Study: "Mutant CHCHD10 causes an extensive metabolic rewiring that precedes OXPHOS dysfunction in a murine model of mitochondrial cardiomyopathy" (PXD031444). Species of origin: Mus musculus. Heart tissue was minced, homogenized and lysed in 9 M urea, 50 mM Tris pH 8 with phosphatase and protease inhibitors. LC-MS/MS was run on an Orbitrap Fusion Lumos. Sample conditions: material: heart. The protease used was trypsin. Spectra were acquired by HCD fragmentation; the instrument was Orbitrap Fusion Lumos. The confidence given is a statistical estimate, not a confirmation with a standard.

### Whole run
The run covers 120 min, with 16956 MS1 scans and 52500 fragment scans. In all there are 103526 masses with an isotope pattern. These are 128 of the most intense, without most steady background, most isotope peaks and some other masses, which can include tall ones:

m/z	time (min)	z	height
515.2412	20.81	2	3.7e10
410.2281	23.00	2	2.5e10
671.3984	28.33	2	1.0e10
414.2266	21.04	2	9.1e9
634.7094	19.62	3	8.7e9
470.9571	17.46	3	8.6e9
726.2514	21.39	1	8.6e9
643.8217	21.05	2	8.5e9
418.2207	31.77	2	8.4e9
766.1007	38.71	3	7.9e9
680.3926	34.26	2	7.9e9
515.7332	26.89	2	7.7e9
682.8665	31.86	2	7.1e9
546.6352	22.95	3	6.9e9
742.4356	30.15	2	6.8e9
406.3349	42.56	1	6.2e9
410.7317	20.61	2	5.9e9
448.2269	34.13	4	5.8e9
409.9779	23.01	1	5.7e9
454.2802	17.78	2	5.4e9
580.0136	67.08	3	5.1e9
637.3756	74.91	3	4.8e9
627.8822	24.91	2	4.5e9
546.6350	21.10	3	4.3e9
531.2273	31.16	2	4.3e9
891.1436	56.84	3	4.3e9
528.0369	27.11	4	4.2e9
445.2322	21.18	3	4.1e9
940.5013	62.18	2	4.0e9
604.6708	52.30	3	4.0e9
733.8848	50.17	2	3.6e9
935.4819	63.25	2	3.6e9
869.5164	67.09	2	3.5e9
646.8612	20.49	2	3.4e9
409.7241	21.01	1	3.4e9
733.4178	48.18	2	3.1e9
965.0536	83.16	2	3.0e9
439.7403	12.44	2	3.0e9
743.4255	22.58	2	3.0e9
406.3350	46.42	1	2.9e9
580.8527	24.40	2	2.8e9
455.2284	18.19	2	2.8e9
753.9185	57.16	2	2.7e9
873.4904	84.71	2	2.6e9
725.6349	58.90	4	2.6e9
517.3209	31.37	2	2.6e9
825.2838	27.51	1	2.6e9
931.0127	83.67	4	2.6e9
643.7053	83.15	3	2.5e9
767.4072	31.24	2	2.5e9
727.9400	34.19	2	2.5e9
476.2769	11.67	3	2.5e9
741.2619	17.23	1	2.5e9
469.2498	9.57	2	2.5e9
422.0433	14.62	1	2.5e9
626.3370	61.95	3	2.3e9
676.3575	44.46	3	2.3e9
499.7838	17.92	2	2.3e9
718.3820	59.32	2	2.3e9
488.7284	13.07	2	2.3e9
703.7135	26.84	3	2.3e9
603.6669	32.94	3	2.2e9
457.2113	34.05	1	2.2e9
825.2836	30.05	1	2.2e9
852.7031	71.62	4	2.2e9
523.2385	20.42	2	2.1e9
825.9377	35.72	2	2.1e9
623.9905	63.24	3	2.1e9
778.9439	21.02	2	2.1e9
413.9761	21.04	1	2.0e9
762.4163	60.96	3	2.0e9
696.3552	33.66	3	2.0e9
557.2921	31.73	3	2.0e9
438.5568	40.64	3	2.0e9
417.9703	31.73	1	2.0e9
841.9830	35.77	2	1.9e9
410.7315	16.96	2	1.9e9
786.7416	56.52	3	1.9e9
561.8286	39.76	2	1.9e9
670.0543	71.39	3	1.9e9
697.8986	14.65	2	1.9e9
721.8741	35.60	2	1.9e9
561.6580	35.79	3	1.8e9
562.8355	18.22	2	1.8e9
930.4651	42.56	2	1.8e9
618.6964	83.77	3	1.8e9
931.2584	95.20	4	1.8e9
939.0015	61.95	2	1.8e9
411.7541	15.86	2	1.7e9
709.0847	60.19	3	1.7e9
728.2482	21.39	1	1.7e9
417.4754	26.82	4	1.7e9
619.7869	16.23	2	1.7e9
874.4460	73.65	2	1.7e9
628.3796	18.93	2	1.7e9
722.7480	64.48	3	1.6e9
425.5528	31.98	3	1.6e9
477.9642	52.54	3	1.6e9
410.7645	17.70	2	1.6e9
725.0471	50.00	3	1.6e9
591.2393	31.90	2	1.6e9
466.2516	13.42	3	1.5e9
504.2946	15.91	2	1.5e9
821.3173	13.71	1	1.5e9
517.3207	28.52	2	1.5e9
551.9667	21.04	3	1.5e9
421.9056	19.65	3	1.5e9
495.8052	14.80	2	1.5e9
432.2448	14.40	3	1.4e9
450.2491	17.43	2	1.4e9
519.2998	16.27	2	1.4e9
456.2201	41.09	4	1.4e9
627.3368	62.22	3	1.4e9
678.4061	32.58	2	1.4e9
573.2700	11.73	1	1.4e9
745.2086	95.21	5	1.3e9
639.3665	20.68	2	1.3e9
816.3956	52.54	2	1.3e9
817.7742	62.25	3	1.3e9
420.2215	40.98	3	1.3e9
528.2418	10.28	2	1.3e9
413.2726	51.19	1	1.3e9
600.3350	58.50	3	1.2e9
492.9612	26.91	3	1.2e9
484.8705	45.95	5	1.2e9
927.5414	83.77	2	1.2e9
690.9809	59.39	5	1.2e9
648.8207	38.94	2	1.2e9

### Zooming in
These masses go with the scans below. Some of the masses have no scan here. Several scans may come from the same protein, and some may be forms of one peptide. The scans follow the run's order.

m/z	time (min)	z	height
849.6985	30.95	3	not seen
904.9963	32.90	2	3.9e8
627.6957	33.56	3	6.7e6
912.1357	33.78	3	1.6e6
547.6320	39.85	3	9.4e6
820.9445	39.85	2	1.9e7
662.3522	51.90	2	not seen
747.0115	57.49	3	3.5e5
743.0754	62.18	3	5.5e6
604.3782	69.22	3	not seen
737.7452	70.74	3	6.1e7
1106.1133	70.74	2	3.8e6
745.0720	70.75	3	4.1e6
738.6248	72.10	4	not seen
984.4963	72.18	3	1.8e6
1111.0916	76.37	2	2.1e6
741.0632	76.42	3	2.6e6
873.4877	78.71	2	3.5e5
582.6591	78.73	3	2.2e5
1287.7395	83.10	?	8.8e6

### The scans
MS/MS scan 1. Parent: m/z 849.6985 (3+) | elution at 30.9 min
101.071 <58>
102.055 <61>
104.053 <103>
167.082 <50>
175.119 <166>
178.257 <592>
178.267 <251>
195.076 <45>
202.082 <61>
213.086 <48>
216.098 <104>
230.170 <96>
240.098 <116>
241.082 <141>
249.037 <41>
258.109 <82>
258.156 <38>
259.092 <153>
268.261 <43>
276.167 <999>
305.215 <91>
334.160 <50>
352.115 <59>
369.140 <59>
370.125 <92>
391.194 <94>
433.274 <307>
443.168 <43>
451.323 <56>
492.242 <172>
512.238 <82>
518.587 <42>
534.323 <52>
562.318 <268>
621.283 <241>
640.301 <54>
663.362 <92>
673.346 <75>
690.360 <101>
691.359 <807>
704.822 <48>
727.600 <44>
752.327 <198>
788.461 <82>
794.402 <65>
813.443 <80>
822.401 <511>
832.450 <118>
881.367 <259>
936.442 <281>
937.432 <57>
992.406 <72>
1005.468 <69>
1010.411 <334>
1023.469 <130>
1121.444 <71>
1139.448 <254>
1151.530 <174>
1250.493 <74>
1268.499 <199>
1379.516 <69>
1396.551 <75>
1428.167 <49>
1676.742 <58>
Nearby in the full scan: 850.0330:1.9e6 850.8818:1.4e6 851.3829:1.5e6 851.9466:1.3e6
Proposed peptide: [TMTpro]-QEEMNSQQEEEEMETDTR
Certainty: 0.99
Alternatives: -
Labelled peaks:
  101.071 immonium Q
  102.055 immonium E
  104.053 immonium M
  175.119 y1
  202.082 internal-NS
  216.098 internal-SQ
  240.098 internal-QE-H2O
  241.082 internal-EE-H2O
  258.109 internal-QE
  258.156 y2-H2O
  259.092 internal-EE
  276.167 y2
  305.215 tag ion
  391.194 y3
  433.274 b1
  492.242 y4
  534.323 a2
  562.318 b2
  621.283 y5
  663.362 a3
  673.346 b3-H2O
  691.359 b3
  752.327 y6
  794.402 a4
  822.401 b4
  881.367 y7
  936.442 b5
  992.406 y8-H2O
  1005.468 b6-H2O
  1010.411 y8
  1023.469 b6
  1121.444 y9-H2O
  1139.448 y9
  1151.530 b7
  1250.493 y10-H2O
  1268.499 y10
  1379.516 y11-NH3
  1396.551 y11

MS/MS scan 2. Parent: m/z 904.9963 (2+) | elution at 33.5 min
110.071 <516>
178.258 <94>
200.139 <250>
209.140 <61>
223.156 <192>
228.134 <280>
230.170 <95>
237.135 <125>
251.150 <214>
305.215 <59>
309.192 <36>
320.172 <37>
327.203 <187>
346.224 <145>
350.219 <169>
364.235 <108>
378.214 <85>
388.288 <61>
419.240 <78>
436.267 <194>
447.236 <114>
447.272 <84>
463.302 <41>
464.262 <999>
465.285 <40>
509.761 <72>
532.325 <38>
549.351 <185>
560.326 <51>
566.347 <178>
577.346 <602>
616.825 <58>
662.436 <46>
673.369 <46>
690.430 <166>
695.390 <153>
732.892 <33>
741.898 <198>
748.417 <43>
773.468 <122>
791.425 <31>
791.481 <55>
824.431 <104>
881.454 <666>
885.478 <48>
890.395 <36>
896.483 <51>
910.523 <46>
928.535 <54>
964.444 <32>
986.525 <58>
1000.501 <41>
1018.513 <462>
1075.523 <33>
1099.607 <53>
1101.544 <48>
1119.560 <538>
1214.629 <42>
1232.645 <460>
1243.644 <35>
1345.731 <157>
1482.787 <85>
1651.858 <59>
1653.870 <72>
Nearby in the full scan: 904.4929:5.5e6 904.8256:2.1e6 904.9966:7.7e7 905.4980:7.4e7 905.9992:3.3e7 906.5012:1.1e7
Proposed peptide: unidentified

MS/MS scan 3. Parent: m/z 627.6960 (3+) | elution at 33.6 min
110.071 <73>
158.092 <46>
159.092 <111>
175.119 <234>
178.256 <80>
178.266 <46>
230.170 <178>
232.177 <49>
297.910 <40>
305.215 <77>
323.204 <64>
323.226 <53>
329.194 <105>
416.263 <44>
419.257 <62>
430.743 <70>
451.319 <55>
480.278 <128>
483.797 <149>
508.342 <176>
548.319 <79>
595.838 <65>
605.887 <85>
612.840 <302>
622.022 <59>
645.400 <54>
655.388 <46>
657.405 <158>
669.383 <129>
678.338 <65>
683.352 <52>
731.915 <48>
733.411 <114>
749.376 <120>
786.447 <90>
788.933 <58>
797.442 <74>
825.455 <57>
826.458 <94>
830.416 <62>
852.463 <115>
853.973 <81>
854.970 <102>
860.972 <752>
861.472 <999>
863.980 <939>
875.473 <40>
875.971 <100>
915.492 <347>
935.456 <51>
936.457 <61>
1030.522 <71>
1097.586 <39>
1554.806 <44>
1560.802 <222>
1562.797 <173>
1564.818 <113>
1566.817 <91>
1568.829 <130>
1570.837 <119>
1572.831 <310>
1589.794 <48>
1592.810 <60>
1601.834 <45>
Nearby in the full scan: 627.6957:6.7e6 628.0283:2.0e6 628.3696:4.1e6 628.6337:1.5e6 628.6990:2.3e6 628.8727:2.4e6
Proposed peptide: [TMTpro]-NK[TMTpro]DEEIQQLR
Certainty: 0.99
Alternatives: -
Labelled peaks:
  158.092 y1-NH3
  175.119 y1
  305.215 tag ion
  416.263 y3
  419.257 b1
  483.797 b3(2+)
  548.319 b4(2+)
  612.840 b5(2+)
  622.022 p-NH3(3+)
  657.405 y5
  669.383 b6(2+)
  731.915 y9(2+)
  733.411 b7(2+)
  786.447 y6
  788.933 b8-NH3(2+)
  797.442 b8(2+)
  915.492 y7
  1030.522 y8

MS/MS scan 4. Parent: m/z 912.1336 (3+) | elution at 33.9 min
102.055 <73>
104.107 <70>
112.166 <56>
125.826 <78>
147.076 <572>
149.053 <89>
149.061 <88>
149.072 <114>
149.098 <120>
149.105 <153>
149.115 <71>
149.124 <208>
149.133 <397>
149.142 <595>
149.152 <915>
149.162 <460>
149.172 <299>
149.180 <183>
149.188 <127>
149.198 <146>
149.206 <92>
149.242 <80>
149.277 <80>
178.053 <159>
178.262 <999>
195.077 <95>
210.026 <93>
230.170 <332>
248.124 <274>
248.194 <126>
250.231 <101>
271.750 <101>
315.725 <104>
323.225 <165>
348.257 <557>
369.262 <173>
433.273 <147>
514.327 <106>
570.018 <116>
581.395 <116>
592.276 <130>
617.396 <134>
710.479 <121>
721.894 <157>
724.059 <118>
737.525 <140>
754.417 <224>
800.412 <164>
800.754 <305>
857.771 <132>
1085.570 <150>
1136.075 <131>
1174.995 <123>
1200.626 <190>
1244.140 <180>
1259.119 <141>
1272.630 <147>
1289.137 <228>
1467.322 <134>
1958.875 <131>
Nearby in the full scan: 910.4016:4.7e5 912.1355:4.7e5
Proposed peptide: [TMTpro]-K[TMTpro]MVTEDEVRQTEN[Deamidated]TESTQ
Certainty: 0.30
Alternatives: [TMTpro]-K[TMTpro]MVTEDEVRQ[Deamidated]TENTESTQ, probability 0.10
Labelled peaks, assuming the first:
  102.055 immonium E
  147.076 y1
  248.124 y2
  369.262 b1(2+)
  737.525 b1
  1085.570 b13(2+)
  1136.075 b14(2+)
  1200.626 b15(2+)
  1244.140 b16(2+)

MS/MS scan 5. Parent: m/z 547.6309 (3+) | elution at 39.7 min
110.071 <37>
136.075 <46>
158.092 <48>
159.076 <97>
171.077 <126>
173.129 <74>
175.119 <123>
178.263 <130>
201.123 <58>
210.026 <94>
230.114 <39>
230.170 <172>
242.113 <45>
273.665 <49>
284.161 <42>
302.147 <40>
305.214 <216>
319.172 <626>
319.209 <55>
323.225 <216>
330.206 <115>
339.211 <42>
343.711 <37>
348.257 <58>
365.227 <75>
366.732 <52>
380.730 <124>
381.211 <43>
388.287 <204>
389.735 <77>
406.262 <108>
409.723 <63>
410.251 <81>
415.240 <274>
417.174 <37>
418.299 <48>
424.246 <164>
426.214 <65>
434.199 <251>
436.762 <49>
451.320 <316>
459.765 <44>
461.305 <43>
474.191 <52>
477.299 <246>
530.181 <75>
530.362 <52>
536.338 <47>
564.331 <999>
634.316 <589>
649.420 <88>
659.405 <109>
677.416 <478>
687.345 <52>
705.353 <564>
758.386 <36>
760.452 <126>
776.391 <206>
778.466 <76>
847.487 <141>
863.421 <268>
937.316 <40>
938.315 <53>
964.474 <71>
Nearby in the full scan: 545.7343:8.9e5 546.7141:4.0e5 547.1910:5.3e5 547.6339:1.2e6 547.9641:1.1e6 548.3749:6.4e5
Proposed peptide: [TMTpro]-TASLTSAASIDGSR
Certainty: 0.99
Alternatives: -
Labelled peaks:
  158.092 y1-NH3
  159.076 internal-AS
  173.129 internal-SL-CO
  175.119 y1
  201.123 internal-SL
  230.114 internal-SAA
  302.147 y3-NH3
  305.214 tag ion
  319.172 y3
  406.262 b1
  417.174 y4-NH3
  434.199 y4
  477.299 b2
  536.338 a3
  564.331 b3
  634.316 y6
  649.420 a4
  659.405 b4-H2O
  677.416 b4
  687.345 y7-H2O
  705.353 y7
  758.386 y8-H2O
  760.452 b5-H2O
  776.391 y8
  778.466 b5
  847.487 b6-H2O
  863.421 y9
  964.474 y10

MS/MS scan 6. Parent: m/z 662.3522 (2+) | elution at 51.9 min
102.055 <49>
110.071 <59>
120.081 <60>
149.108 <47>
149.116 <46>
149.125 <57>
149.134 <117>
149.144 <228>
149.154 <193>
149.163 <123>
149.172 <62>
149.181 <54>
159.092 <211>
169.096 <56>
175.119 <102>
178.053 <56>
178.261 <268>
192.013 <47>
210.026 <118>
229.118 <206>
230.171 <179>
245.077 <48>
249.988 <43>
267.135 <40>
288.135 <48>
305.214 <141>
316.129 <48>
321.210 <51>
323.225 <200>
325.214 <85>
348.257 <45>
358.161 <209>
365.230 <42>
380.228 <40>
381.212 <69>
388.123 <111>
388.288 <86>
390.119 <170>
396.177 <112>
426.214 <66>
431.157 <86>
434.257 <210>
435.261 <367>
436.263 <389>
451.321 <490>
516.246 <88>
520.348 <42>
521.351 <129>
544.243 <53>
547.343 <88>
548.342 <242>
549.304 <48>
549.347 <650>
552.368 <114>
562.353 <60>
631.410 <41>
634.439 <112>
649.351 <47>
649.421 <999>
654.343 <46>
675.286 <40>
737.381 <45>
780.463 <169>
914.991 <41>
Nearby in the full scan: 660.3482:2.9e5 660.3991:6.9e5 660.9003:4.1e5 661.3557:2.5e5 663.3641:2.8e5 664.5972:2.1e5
Proposed peptide: LDEWMPTK[TMTpro]
Certainty: 0.99
Alternatives: -
Labelled peaks:
  102.055 immonium E
  159.092 immonium W
  229.118 b2
  305.214 tag ion
  358.161 b3
  431.157 internal-DEW
  451.321 y1
  516.246 a4
  544.243 b4
  552.368 y2
  631.410 y3-H2O
  649.421 y3
  675.286 b5
  780.463 y4

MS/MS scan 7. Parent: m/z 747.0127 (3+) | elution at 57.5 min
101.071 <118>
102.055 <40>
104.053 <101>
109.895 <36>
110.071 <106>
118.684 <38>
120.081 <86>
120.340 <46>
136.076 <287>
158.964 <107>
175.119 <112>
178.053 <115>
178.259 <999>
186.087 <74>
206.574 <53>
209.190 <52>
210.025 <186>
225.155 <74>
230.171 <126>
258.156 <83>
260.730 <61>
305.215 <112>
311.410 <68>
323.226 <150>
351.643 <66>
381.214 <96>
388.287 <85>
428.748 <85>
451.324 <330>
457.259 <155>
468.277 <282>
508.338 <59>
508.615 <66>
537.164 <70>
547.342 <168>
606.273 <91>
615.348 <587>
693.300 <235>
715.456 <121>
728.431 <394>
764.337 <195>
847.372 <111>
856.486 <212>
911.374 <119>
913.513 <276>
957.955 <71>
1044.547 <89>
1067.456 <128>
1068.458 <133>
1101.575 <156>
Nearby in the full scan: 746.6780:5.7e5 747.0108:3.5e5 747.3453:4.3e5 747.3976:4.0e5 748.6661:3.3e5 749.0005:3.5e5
Proposed peptide: [TMTpro]-YFLQGMGYM[Oxidation]ASSC[Carbamidomethyl]M[Oxidation]TR
Certainty: 0.90
Alternatives: -
Labelled peaks:
  101.071 immonium Q
  104.053 immonium M
  120.081 immonium F
  136.076 immonium Y
  175.119 y1
  258.156 y2-H2O
  305.215 tag ion
  468.277 b1
  615.348 b2
  693.300 y6-CH4SO
  728.431 b3
  764.337 y7-CH4SO
  856.486 b4
  911.374 y8-CH4SO
  913.513 b5
  1044.547 b6
  1101.575 b7

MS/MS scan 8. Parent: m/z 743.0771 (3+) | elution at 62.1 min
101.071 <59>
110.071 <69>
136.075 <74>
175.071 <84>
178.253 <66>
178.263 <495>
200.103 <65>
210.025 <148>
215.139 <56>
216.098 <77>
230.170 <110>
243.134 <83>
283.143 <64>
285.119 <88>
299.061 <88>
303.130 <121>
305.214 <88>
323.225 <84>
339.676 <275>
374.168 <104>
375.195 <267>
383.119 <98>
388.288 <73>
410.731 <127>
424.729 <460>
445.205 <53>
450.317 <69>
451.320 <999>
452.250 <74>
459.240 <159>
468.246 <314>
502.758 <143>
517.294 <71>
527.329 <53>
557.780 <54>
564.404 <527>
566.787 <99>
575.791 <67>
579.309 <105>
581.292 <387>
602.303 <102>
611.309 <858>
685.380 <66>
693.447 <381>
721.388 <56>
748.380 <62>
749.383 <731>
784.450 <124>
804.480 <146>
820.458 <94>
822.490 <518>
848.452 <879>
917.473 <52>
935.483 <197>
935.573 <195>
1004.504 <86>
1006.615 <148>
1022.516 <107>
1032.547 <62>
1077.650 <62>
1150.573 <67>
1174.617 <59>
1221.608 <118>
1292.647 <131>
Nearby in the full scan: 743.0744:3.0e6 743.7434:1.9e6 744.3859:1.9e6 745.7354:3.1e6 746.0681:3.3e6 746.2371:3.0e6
Proposed peptide: [TMTpro]-M[Oxidation]EPAVSSQAAIEELK[TMTpro]
Certainty: 0.99
Alternatives: -
Labelled peaks:
  101.071 immonium Q
  175.071 internal-SS
  200.103 internal-QA
  215.139 internal-IE-CO
  216.098 internal-SQ
  243.134 internal-IE
  285.119 internal-SSQ-H2O
  303.130 internal-SSQ
  305.214 tag ion
  374.168 internal-SSQA
  451.320 y1
  452.250 b1
  517.294 y12(3+)
  564.404 y2
  581.292 b2
  685.380 b4-CH4SO
  693.447 y3
  721.388 a4
  749.383 b4
  784.450 b5-CH4SO
  804.480 y4-H2O
  820.458 a5
  822.490 y4
  848.452 b5
  917.473 b6-H2O
  935.483 b6
  935.573 y5
  1004.504 b7-H2O
  1006.615 y6
  1022.516 b7
  1077.650 y7
  1150.573 b8
  1221.608 b9
  1292.647 b10

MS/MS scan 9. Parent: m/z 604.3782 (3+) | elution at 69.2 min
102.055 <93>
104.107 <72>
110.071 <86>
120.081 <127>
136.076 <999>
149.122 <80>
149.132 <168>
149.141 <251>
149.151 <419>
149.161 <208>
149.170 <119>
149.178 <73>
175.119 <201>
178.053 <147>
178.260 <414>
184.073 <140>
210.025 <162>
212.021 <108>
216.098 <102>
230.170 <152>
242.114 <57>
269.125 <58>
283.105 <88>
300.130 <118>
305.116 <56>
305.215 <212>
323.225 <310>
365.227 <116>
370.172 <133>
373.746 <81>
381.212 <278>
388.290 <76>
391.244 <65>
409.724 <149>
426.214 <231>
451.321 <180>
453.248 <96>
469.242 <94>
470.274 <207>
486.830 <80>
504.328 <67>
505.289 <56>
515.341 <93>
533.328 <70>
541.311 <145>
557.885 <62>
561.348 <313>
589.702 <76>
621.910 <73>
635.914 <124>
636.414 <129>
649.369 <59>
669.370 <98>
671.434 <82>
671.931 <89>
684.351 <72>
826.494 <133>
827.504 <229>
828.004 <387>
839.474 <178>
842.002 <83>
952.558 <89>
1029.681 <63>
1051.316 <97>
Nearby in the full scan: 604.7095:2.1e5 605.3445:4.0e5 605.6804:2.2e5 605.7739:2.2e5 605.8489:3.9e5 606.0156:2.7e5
Proposed peptide: [TMTpro]-RLATLLGLQAPPTR
Certainty: 0.99
Alternatives: -
Labelled peaks:
  175.119 y1
  305.215 tag ion
  323.225 b3(2+)
  365.227 b4-NH3(2+)
  373.746 b4(2+)
  453.248 y4-NH3
  470.274 y4
  486.830 b6(2+)
  515.341 b7(2+)
  533.328 y10(2+)
  541.311 y5
  635.914 b9(2+)
  636.414 b9(2+)+i
  669.370 y6
  671.434 b10(2+)
  671.931 b10(2+)+i
  839.474 y8
  952.558 y9
  1029.681 b7

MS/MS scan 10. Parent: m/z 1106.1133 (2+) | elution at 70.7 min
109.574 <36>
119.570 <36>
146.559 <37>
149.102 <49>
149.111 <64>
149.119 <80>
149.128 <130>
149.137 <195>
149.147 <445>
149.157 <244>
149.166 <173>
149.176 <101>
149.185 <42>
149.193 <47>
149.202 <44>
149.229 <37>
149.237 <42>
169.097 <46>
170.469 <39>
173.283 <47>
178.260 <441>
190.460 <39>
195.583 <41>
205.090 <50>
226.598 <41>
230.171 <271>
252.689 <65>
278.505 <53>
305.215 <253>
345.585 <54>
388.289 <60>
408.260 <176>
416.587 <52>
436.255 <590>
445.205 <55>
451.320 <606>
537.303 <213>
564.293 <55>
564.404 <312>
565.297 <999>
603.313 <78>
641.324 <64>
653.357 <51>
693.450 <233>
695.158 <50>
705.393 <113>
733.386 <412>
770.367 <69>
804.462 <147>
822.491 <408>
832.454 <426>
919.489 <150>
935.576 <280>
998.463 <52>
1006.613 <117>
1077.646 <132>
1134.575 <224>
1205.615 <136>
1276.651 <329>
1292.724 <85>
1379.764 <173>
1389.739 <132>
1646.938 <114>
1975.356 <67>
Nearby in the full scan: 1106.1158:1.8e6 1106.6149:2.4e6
Relative to scan 8, this peptide measures about 16.00 Da lighter. The peaks in common include that scan's y1, y2, y3, y4, y5, y6 and y7. Moved by the same mass: that scan's b1 to 436.255, b2 to 565.297, b4 to 733.386, b5 to 832.454, b6 to 919.489.
Proposed peptide: [TMTpro]-MEPAVSSQAAIEELK[TMTpro]
Certainty: 0.99
Alternatives: -
Labelled peaks:
  169.097 internal-PA
  305.215 tag ion
  408.260 a1
  436.255 b1
  451.320 y1
  537.303 a2
  564.404 y2
  565.297 b2
  693.450 y3
  705.393 a4
  733.386 b4
  804.462 a5
  822.491 y4
  832.454 b5
  919.489 b6
  935.576 y5
  1006.613 y6
  1077.646 y7
  1134.575 b8
  1205.615 b9
  1276.651 b10
  1292.724 y9
  1379.764 y10
  1389.739 b11
  1646.938 y13

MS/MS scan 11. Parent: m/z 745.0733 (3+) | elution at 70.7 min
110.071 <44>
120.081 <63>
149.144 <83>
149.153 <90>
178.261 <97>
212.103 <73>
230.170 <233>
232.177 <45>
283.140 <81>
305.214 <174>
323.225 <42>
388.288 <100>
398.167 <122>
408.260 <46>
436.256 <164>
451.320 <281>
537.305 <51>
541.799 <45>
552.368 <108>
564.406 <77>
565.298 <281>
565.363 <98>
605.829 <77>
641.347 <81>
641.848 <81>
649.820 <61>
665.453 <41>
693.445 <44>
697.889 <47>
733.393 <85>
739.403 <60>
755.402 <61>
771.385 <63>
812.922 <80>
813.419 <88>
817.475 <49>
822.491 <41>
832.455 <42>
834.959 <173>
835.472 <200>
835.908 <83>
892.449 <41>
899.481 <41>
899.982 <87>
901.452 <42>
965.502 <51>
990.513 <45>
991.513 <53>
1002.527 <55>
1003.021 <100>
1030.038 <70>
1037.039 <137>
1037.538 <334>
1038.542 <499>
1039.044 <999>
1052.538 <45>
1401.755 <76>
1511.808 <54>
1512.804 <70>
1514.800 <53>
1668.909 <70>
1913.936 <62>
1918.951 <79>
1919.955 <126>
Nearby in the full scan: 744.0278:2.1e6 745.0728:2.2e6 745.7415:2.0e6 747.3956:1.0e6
Relative to scan 10, the neutral mass is about 21.99 Da heavier. Shared peaks include that scan's b1, b2, b4, b5, y1, y2 and y3. Shifted by that mass: scan 10's y10 to 1401.755, y13 to 1668.909.
Proposed peptide: [TMTpro]-MEPAVSSQAAIEELK[TMTpro] and a sodium ion in place of a proton (+21.982 Da), position not fixed by the fragments
Certainty: 0.90
Alternatives: -
Labelled peaks:
  305.214 tag ion
  408.260 a1
  436.256 b1
  451.320 y1
  537.305 a2
  564.406 y2
  565.298 b2
  605.829 y8-NH3(2+)
  693.445 y3
  733.393 b4
  739.403 p-NH3(3+)
  832.455 b5
  834.959 y13(2+)
  899.481 y14(2+)
  899.982 y14(2+)+i
  1401.755 y10
  1668.909 y13

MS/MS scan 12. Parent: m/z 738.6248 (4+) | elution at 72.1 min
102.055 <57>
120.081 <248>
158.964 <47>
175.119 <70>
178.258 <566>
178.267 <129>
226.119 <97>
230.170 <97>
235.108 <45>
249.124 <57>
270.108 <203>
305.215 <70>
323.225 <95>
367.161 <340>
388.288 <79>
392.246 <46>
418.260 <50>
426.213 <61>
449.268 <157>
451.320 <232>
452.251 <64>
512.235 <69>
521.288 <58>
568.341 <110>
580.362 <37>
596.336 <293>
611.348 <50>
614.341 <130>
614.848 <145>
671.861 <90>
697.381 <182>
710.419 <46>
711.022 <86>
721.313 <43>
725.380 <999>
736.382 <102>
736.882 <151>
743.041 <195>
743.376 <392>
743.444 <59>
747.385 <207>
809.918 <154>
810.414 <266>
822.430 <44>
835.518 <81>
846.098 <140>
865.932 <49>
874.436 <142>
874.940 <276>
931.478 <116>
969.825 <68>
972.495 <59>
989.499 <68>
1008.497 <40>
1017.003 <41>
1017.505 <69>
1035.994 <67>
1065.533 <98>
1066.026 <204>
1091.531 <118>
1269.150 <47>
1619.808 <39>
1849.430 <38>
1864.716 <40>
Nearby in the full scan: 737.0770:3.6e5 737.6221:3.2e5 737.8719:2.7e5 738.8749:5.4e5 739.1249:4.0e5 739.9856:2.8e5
Proposed peptide: [TMTpro]-SGFEPPGDIEFEDYTQPMK[TMTpro]R
Certainty: 0.99
Alternatives: -
Labelled peaks:
  102.055 immonium E
  120.081 immonium F
  175.119 y1
  270.108 internal-PGD
  305.215 tag ion
  367.161 internal-PPGD
  392.246 b1
  418.260 y4(2+)
  449.268 b2
  512.235 internal-PGDIE
  568.341 a3
  596.336 b3
  614.341 y7(2+)
  614.848 y7(2+)+i
  671.861 y8(2+)
  697.381 a4
  725.380 b4
  736.382 y9(2+)
  736.882 y9(2+)+i
  743.041 y16(3+)
  743.376 y16(3+)+i
  809.918 y10(2+)
  810.414 y10(2+)+i
  822.430 b5
  835.518 y4
  865.932 y11-NH3(2+)
  874.436 y11(2+)
  874.940 y11(2+)+i
  1008.497 y14-NH3(2+)
  1017.003 y14(2+)
  1017.505 y14(2+)+i
  1065.533 y15(2+)
  1066.026 y15(2+)+i
  1091.531 b8

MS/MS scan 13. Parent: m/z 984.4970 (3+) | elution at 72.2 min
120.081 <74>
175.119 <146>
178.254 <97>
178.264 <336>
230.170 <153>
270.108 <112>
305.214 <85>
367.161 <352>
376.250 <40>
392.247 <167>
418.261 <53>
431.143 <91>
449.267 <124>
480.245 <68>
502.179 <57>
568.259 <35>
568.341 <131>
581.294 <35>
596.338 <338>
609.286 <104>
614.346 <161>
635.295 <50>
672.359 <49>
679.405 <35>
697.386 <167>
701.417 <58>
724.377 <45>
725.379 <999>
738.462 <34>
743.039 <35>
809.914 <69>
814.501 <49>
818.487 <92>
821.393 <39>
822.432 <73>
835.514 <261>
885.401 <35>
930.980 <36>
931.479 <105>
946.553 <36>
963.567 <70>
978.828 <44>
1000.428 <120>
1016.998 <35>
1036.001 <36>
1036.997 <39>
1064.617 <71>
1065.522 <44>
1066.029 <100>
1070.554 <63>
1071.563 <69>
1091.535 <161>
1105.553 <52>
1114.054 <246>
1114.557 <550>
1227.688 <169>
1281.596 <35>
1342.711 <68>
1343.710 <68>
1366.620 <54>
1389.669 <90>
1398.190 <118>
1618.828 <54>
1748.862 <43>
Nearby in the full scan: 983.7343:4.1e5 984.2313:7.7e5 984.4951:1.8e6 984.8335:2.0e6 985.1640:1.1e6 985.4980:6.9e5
The same neutral mass as scan 12, at another charge and at about the same time. The peaks in common include that scan's b8, y1, y4, y4(2+), y7(2+), y10(2+), y14(2+) and y15(2+).
Proposed peptide: [TMTpro]-SGFEPPGDIEFEDYTQPMK[TMTpro]R
Certainty: 0.99
Alternatives: -
Labelled peaks:
  120.081 immonium F
  175.119 y1
  270.108 internal-PGD
  305.214 tag ion
  367.161 internal-PPGD
  392.247 b1
  418.261 y4(2+)
  449.267 b2
  480.245 internal-PPGDI
  568.341 a3
  596.338 b3
  609.286 internal-PPGDIE
  614.346 y7(2+)
  697.386 a4
  725.379 b4
  738.462 y3
  809.914 y10(2+)
  818.487 y4-NH3
  822.432 b5
  835.514 y4
  930.980 y12(2+)
  946.553 y5-NH3
  963.567 y5
  978.828 p-NH3(3+)
  1016.998 y14(2+)
  1064.617 y6
  1065.522 y15(2+)
  1066.029 y15(2+)+i
  1091.535 b8
  1114.054 y16(2+)
  1114.557 y16(2+)+i
  1227.688 y7
  1342.711 y8
  1343.710 y8+i
  1618.828 y10

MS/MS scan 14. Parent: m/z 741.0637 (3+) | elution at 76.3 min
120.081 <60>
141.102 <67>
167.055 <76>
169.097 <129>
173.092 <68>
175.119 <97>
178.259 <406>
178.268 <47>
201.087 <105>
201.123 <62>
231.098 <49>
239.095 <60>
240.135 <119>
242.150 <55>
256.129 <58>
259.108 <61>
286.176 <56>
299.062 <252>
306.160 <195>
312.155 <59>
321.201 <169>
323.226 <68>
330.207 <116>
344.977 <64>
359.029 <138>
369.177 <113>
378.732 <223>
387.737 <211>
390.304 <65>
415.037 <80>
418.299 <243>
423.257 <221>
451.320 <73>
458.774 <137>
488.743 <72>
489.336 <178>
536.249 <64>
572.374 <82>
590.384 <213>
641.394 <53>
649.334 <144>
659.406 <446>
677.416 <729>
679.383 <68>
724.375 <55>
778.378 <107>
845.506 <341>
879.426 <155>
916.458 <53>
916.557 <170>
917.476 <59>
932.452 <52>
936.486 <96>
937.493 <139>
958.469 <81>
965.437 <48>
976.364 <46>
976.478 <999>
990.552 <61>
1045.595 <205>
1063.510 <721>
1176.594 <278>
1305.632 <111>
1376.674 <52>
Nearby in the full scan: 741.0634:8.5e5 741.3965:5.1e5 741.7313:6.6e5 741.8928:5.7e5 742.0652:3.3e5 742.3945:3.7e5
Proposed peptide: [TMTpro]-IATSPAAELSPTELTEMR
Certainty: 0.99
Alternatives: -
Labelled peaks:
  141.102 internal-PA-CO
  169.097 internal-PA
  173.092 internal-AT
  175.119 y1
  201.087 internal-AE
  201.123 internal-LS
  231.098 internal-TE
  240.135 internal-PAA
  256.129 internal-SPA
  306.160 y2
  369.177 internal-PAAE
  390.304 a1
  418.299 b1
  488.743 y8(2+)
  489.336 b2
  536.249 y4
  572.374 b3-H2O
  590.384 b3
  649.334 y5
  659.406 b4-H2O
  677.416 b4
  778.378 y6
  845.506 b6
  879.426 y7
  958.469 y8-H2O
  976.478 y8
  1045.595 b8
  1063.510 y9
  1176.594 y10
  1305.632 y11
  1376.674 y12

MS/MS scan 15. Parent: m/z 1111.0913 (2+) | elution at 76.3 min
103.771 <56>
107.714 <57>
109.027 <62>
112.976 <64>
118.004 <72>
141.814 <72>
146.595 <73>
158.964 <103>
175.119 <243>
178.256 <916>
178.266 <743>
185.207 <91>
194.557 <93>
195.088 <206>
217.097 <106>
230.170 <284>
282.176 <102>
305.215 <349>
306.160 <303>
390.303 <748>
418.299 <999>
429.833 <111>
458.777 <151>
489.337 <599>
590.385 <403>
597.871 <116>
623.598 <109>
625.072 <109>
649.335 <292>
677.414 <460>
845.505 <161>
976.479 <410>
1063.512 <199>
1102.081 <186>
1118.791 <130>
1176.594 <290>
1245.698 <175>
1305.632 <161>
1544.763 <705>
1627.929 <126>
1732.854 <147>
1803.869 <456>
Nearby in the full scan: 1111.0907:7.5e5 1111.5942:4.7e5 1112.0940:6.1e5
The same neutral mass as scan 14, at another charge and at about the same time. Recurring here: that scan's b6, y1, y2, y5, y8, y9, y10 and y11.
Proposed peptide: [TMTpro]-IATSPAAELSPTELTEMR
Certainty: 0.99
Alternatives: -
Labelled peaks:
  175.119 y1
  305.215 tag ion
  306.160 y2
  390.303 a1
  418.299 b1
  489.337 b2
  590.385 b3
  649.335 y5
  677.414 b4
  845.505 b6
  976.479 y8
  1063.512 y9
  1102.081 p-H2O(2+)
  1176.594 y10
  1245.698 b10
  1305.632 y11
  1544.763 y14
  1732.854 y16
  1803.869 y17

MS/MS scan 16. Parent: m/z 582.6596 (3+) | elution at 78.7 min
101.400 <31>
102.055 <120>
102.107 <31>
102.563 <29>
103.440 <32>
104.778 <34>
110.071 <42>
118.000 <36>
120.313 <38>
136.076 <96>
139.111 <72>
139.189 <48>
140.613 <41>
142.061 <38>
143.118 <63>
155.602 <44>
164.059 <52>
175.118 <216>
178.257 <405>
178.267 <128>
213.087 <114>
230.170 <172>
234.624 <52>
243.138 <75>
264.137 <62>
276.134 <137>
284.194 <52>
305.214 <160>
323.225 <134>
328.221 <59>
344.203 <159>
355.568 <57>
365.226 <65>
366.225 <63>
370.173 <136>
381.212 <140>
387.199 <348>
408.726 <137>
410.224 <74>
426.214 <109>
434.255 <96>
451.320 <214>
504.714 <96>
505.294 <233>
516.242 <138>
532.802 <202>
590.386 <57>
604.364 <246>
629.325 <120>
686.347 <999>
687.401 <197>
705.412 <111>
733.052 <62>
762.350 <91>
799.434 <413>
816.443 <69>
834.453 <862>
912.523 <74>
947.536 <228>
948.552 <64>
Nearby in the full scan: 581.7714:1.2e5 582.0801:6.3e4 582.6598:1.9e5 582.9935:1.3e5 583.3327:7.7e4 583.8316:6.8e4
Proposed peptide: [TMTpro]-EAVTEILGIEPDR
Certainty: 0.99
Alternatives: -
Labelled peaks:
  102.055 immonium E
  175.118 y1
  213.087 internal-PD
  305.214 tag ion
  370.173 y3-NH3
  387.199 y3
  434.255 b1
  505.294 b2
  516.242 y4
  604.364 b3
  629.325 y5
  686.347 y6
  687.401 b4-H2O
  705.412 b4
  799.434 y7
  816.443 b5-H2O
  834.453 b5
  912.523 y8
  947.536 b6

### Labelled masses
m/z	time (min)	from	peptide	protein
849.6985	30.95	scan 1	[TMTpro]-QEEMNSQQEEEEMETDTR	Sf3b2
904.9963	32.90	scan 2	unassigned	-
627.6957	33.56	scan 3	[TMTpro]-NK[TMTpro]DEEIQQLR	Myo18a
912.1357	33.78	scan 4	[TMTpro]-K[TMTpro]MVTEDEVRQTEN[Deamidated]TESTQ (only a guess)	Mrpl39, if the peptide is right
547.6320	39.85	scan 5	[TMTpro]-TASLTSAASIDGSR	Ndrg2
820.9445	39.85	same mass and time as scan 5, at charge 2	[TMTpro]-TASLTSAASIDGSR	Ndrg2
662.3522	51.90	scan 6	LDEWMPTK[TMTpro]	Mrpl39
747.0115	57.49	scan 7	[TMTpro]-YFLQGMGYM[Oxidation]ASSC[Carbamidomethyl]M[Oxidation]TR	Ndrg2
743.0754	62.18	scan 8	[TMTpro]-M[Oxidation]EPAVSSQAAIEELK[TMTpro]	Sh3kbp1
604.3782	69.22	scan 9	[TMTpro]-RLATLLGLQAPPTR	Eif3a
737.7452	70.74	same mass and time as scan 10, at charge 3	[TMTpro]-MEPAVSSQAAIEELK[TMTpro]	Sh3kbp1
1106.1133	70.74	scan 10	[TMTpro]-MEPAVSSQAAIEELK[TMTpro]	Sh3kbp1
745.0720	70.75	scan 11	[TMTpro]-MEPAVSSQAAIEELK[TMTpro] and a sodium ion in place of a proton (+21.982 Da), position not fixed by the fragments	Sh3kbp1
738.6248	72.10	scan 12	[TMTpro]-SGFEPPGDIEFEDYTQPMK[TMTpro]R	Fnbp1
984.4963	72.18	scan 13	[TMTpro]-SGFEPPGDIEFEDYTQPMK[TMTpro]R	Fnbp1
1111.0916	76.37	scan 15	[TMTpro]-IATSPAAELSPTELTEMR	Mrpl39
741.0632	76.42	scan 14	[TMTpro]-IATSPAAELSPTELTEMR	Mrpl39
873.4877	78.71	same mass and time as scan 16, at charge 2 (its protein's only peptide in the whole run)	[TMTpro]-EAVTEILGIEPDR	Tsn (rests on one peptide)
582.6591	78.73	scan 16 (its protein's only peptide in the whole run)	[TMTpro]-EAVTEILGIEPDR	Tsn (rests on one peptide)
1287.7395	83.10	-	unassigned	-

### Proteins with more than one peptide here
- Scans 5 and 7: 2 peptides of Protein NDRG2 (Ndrg2, Q9QYG0). These scans cover residues 309-324 and 330-343 of its 371 residues.
- Scans 6, 14 and 15: 2 peptides of Large ribosomal subunit protein mL39 (Mrpl39, Q9JKF7). These scans cover residues 24-41 and 186-193 of its 336 residues. Scan 4 may belong here too.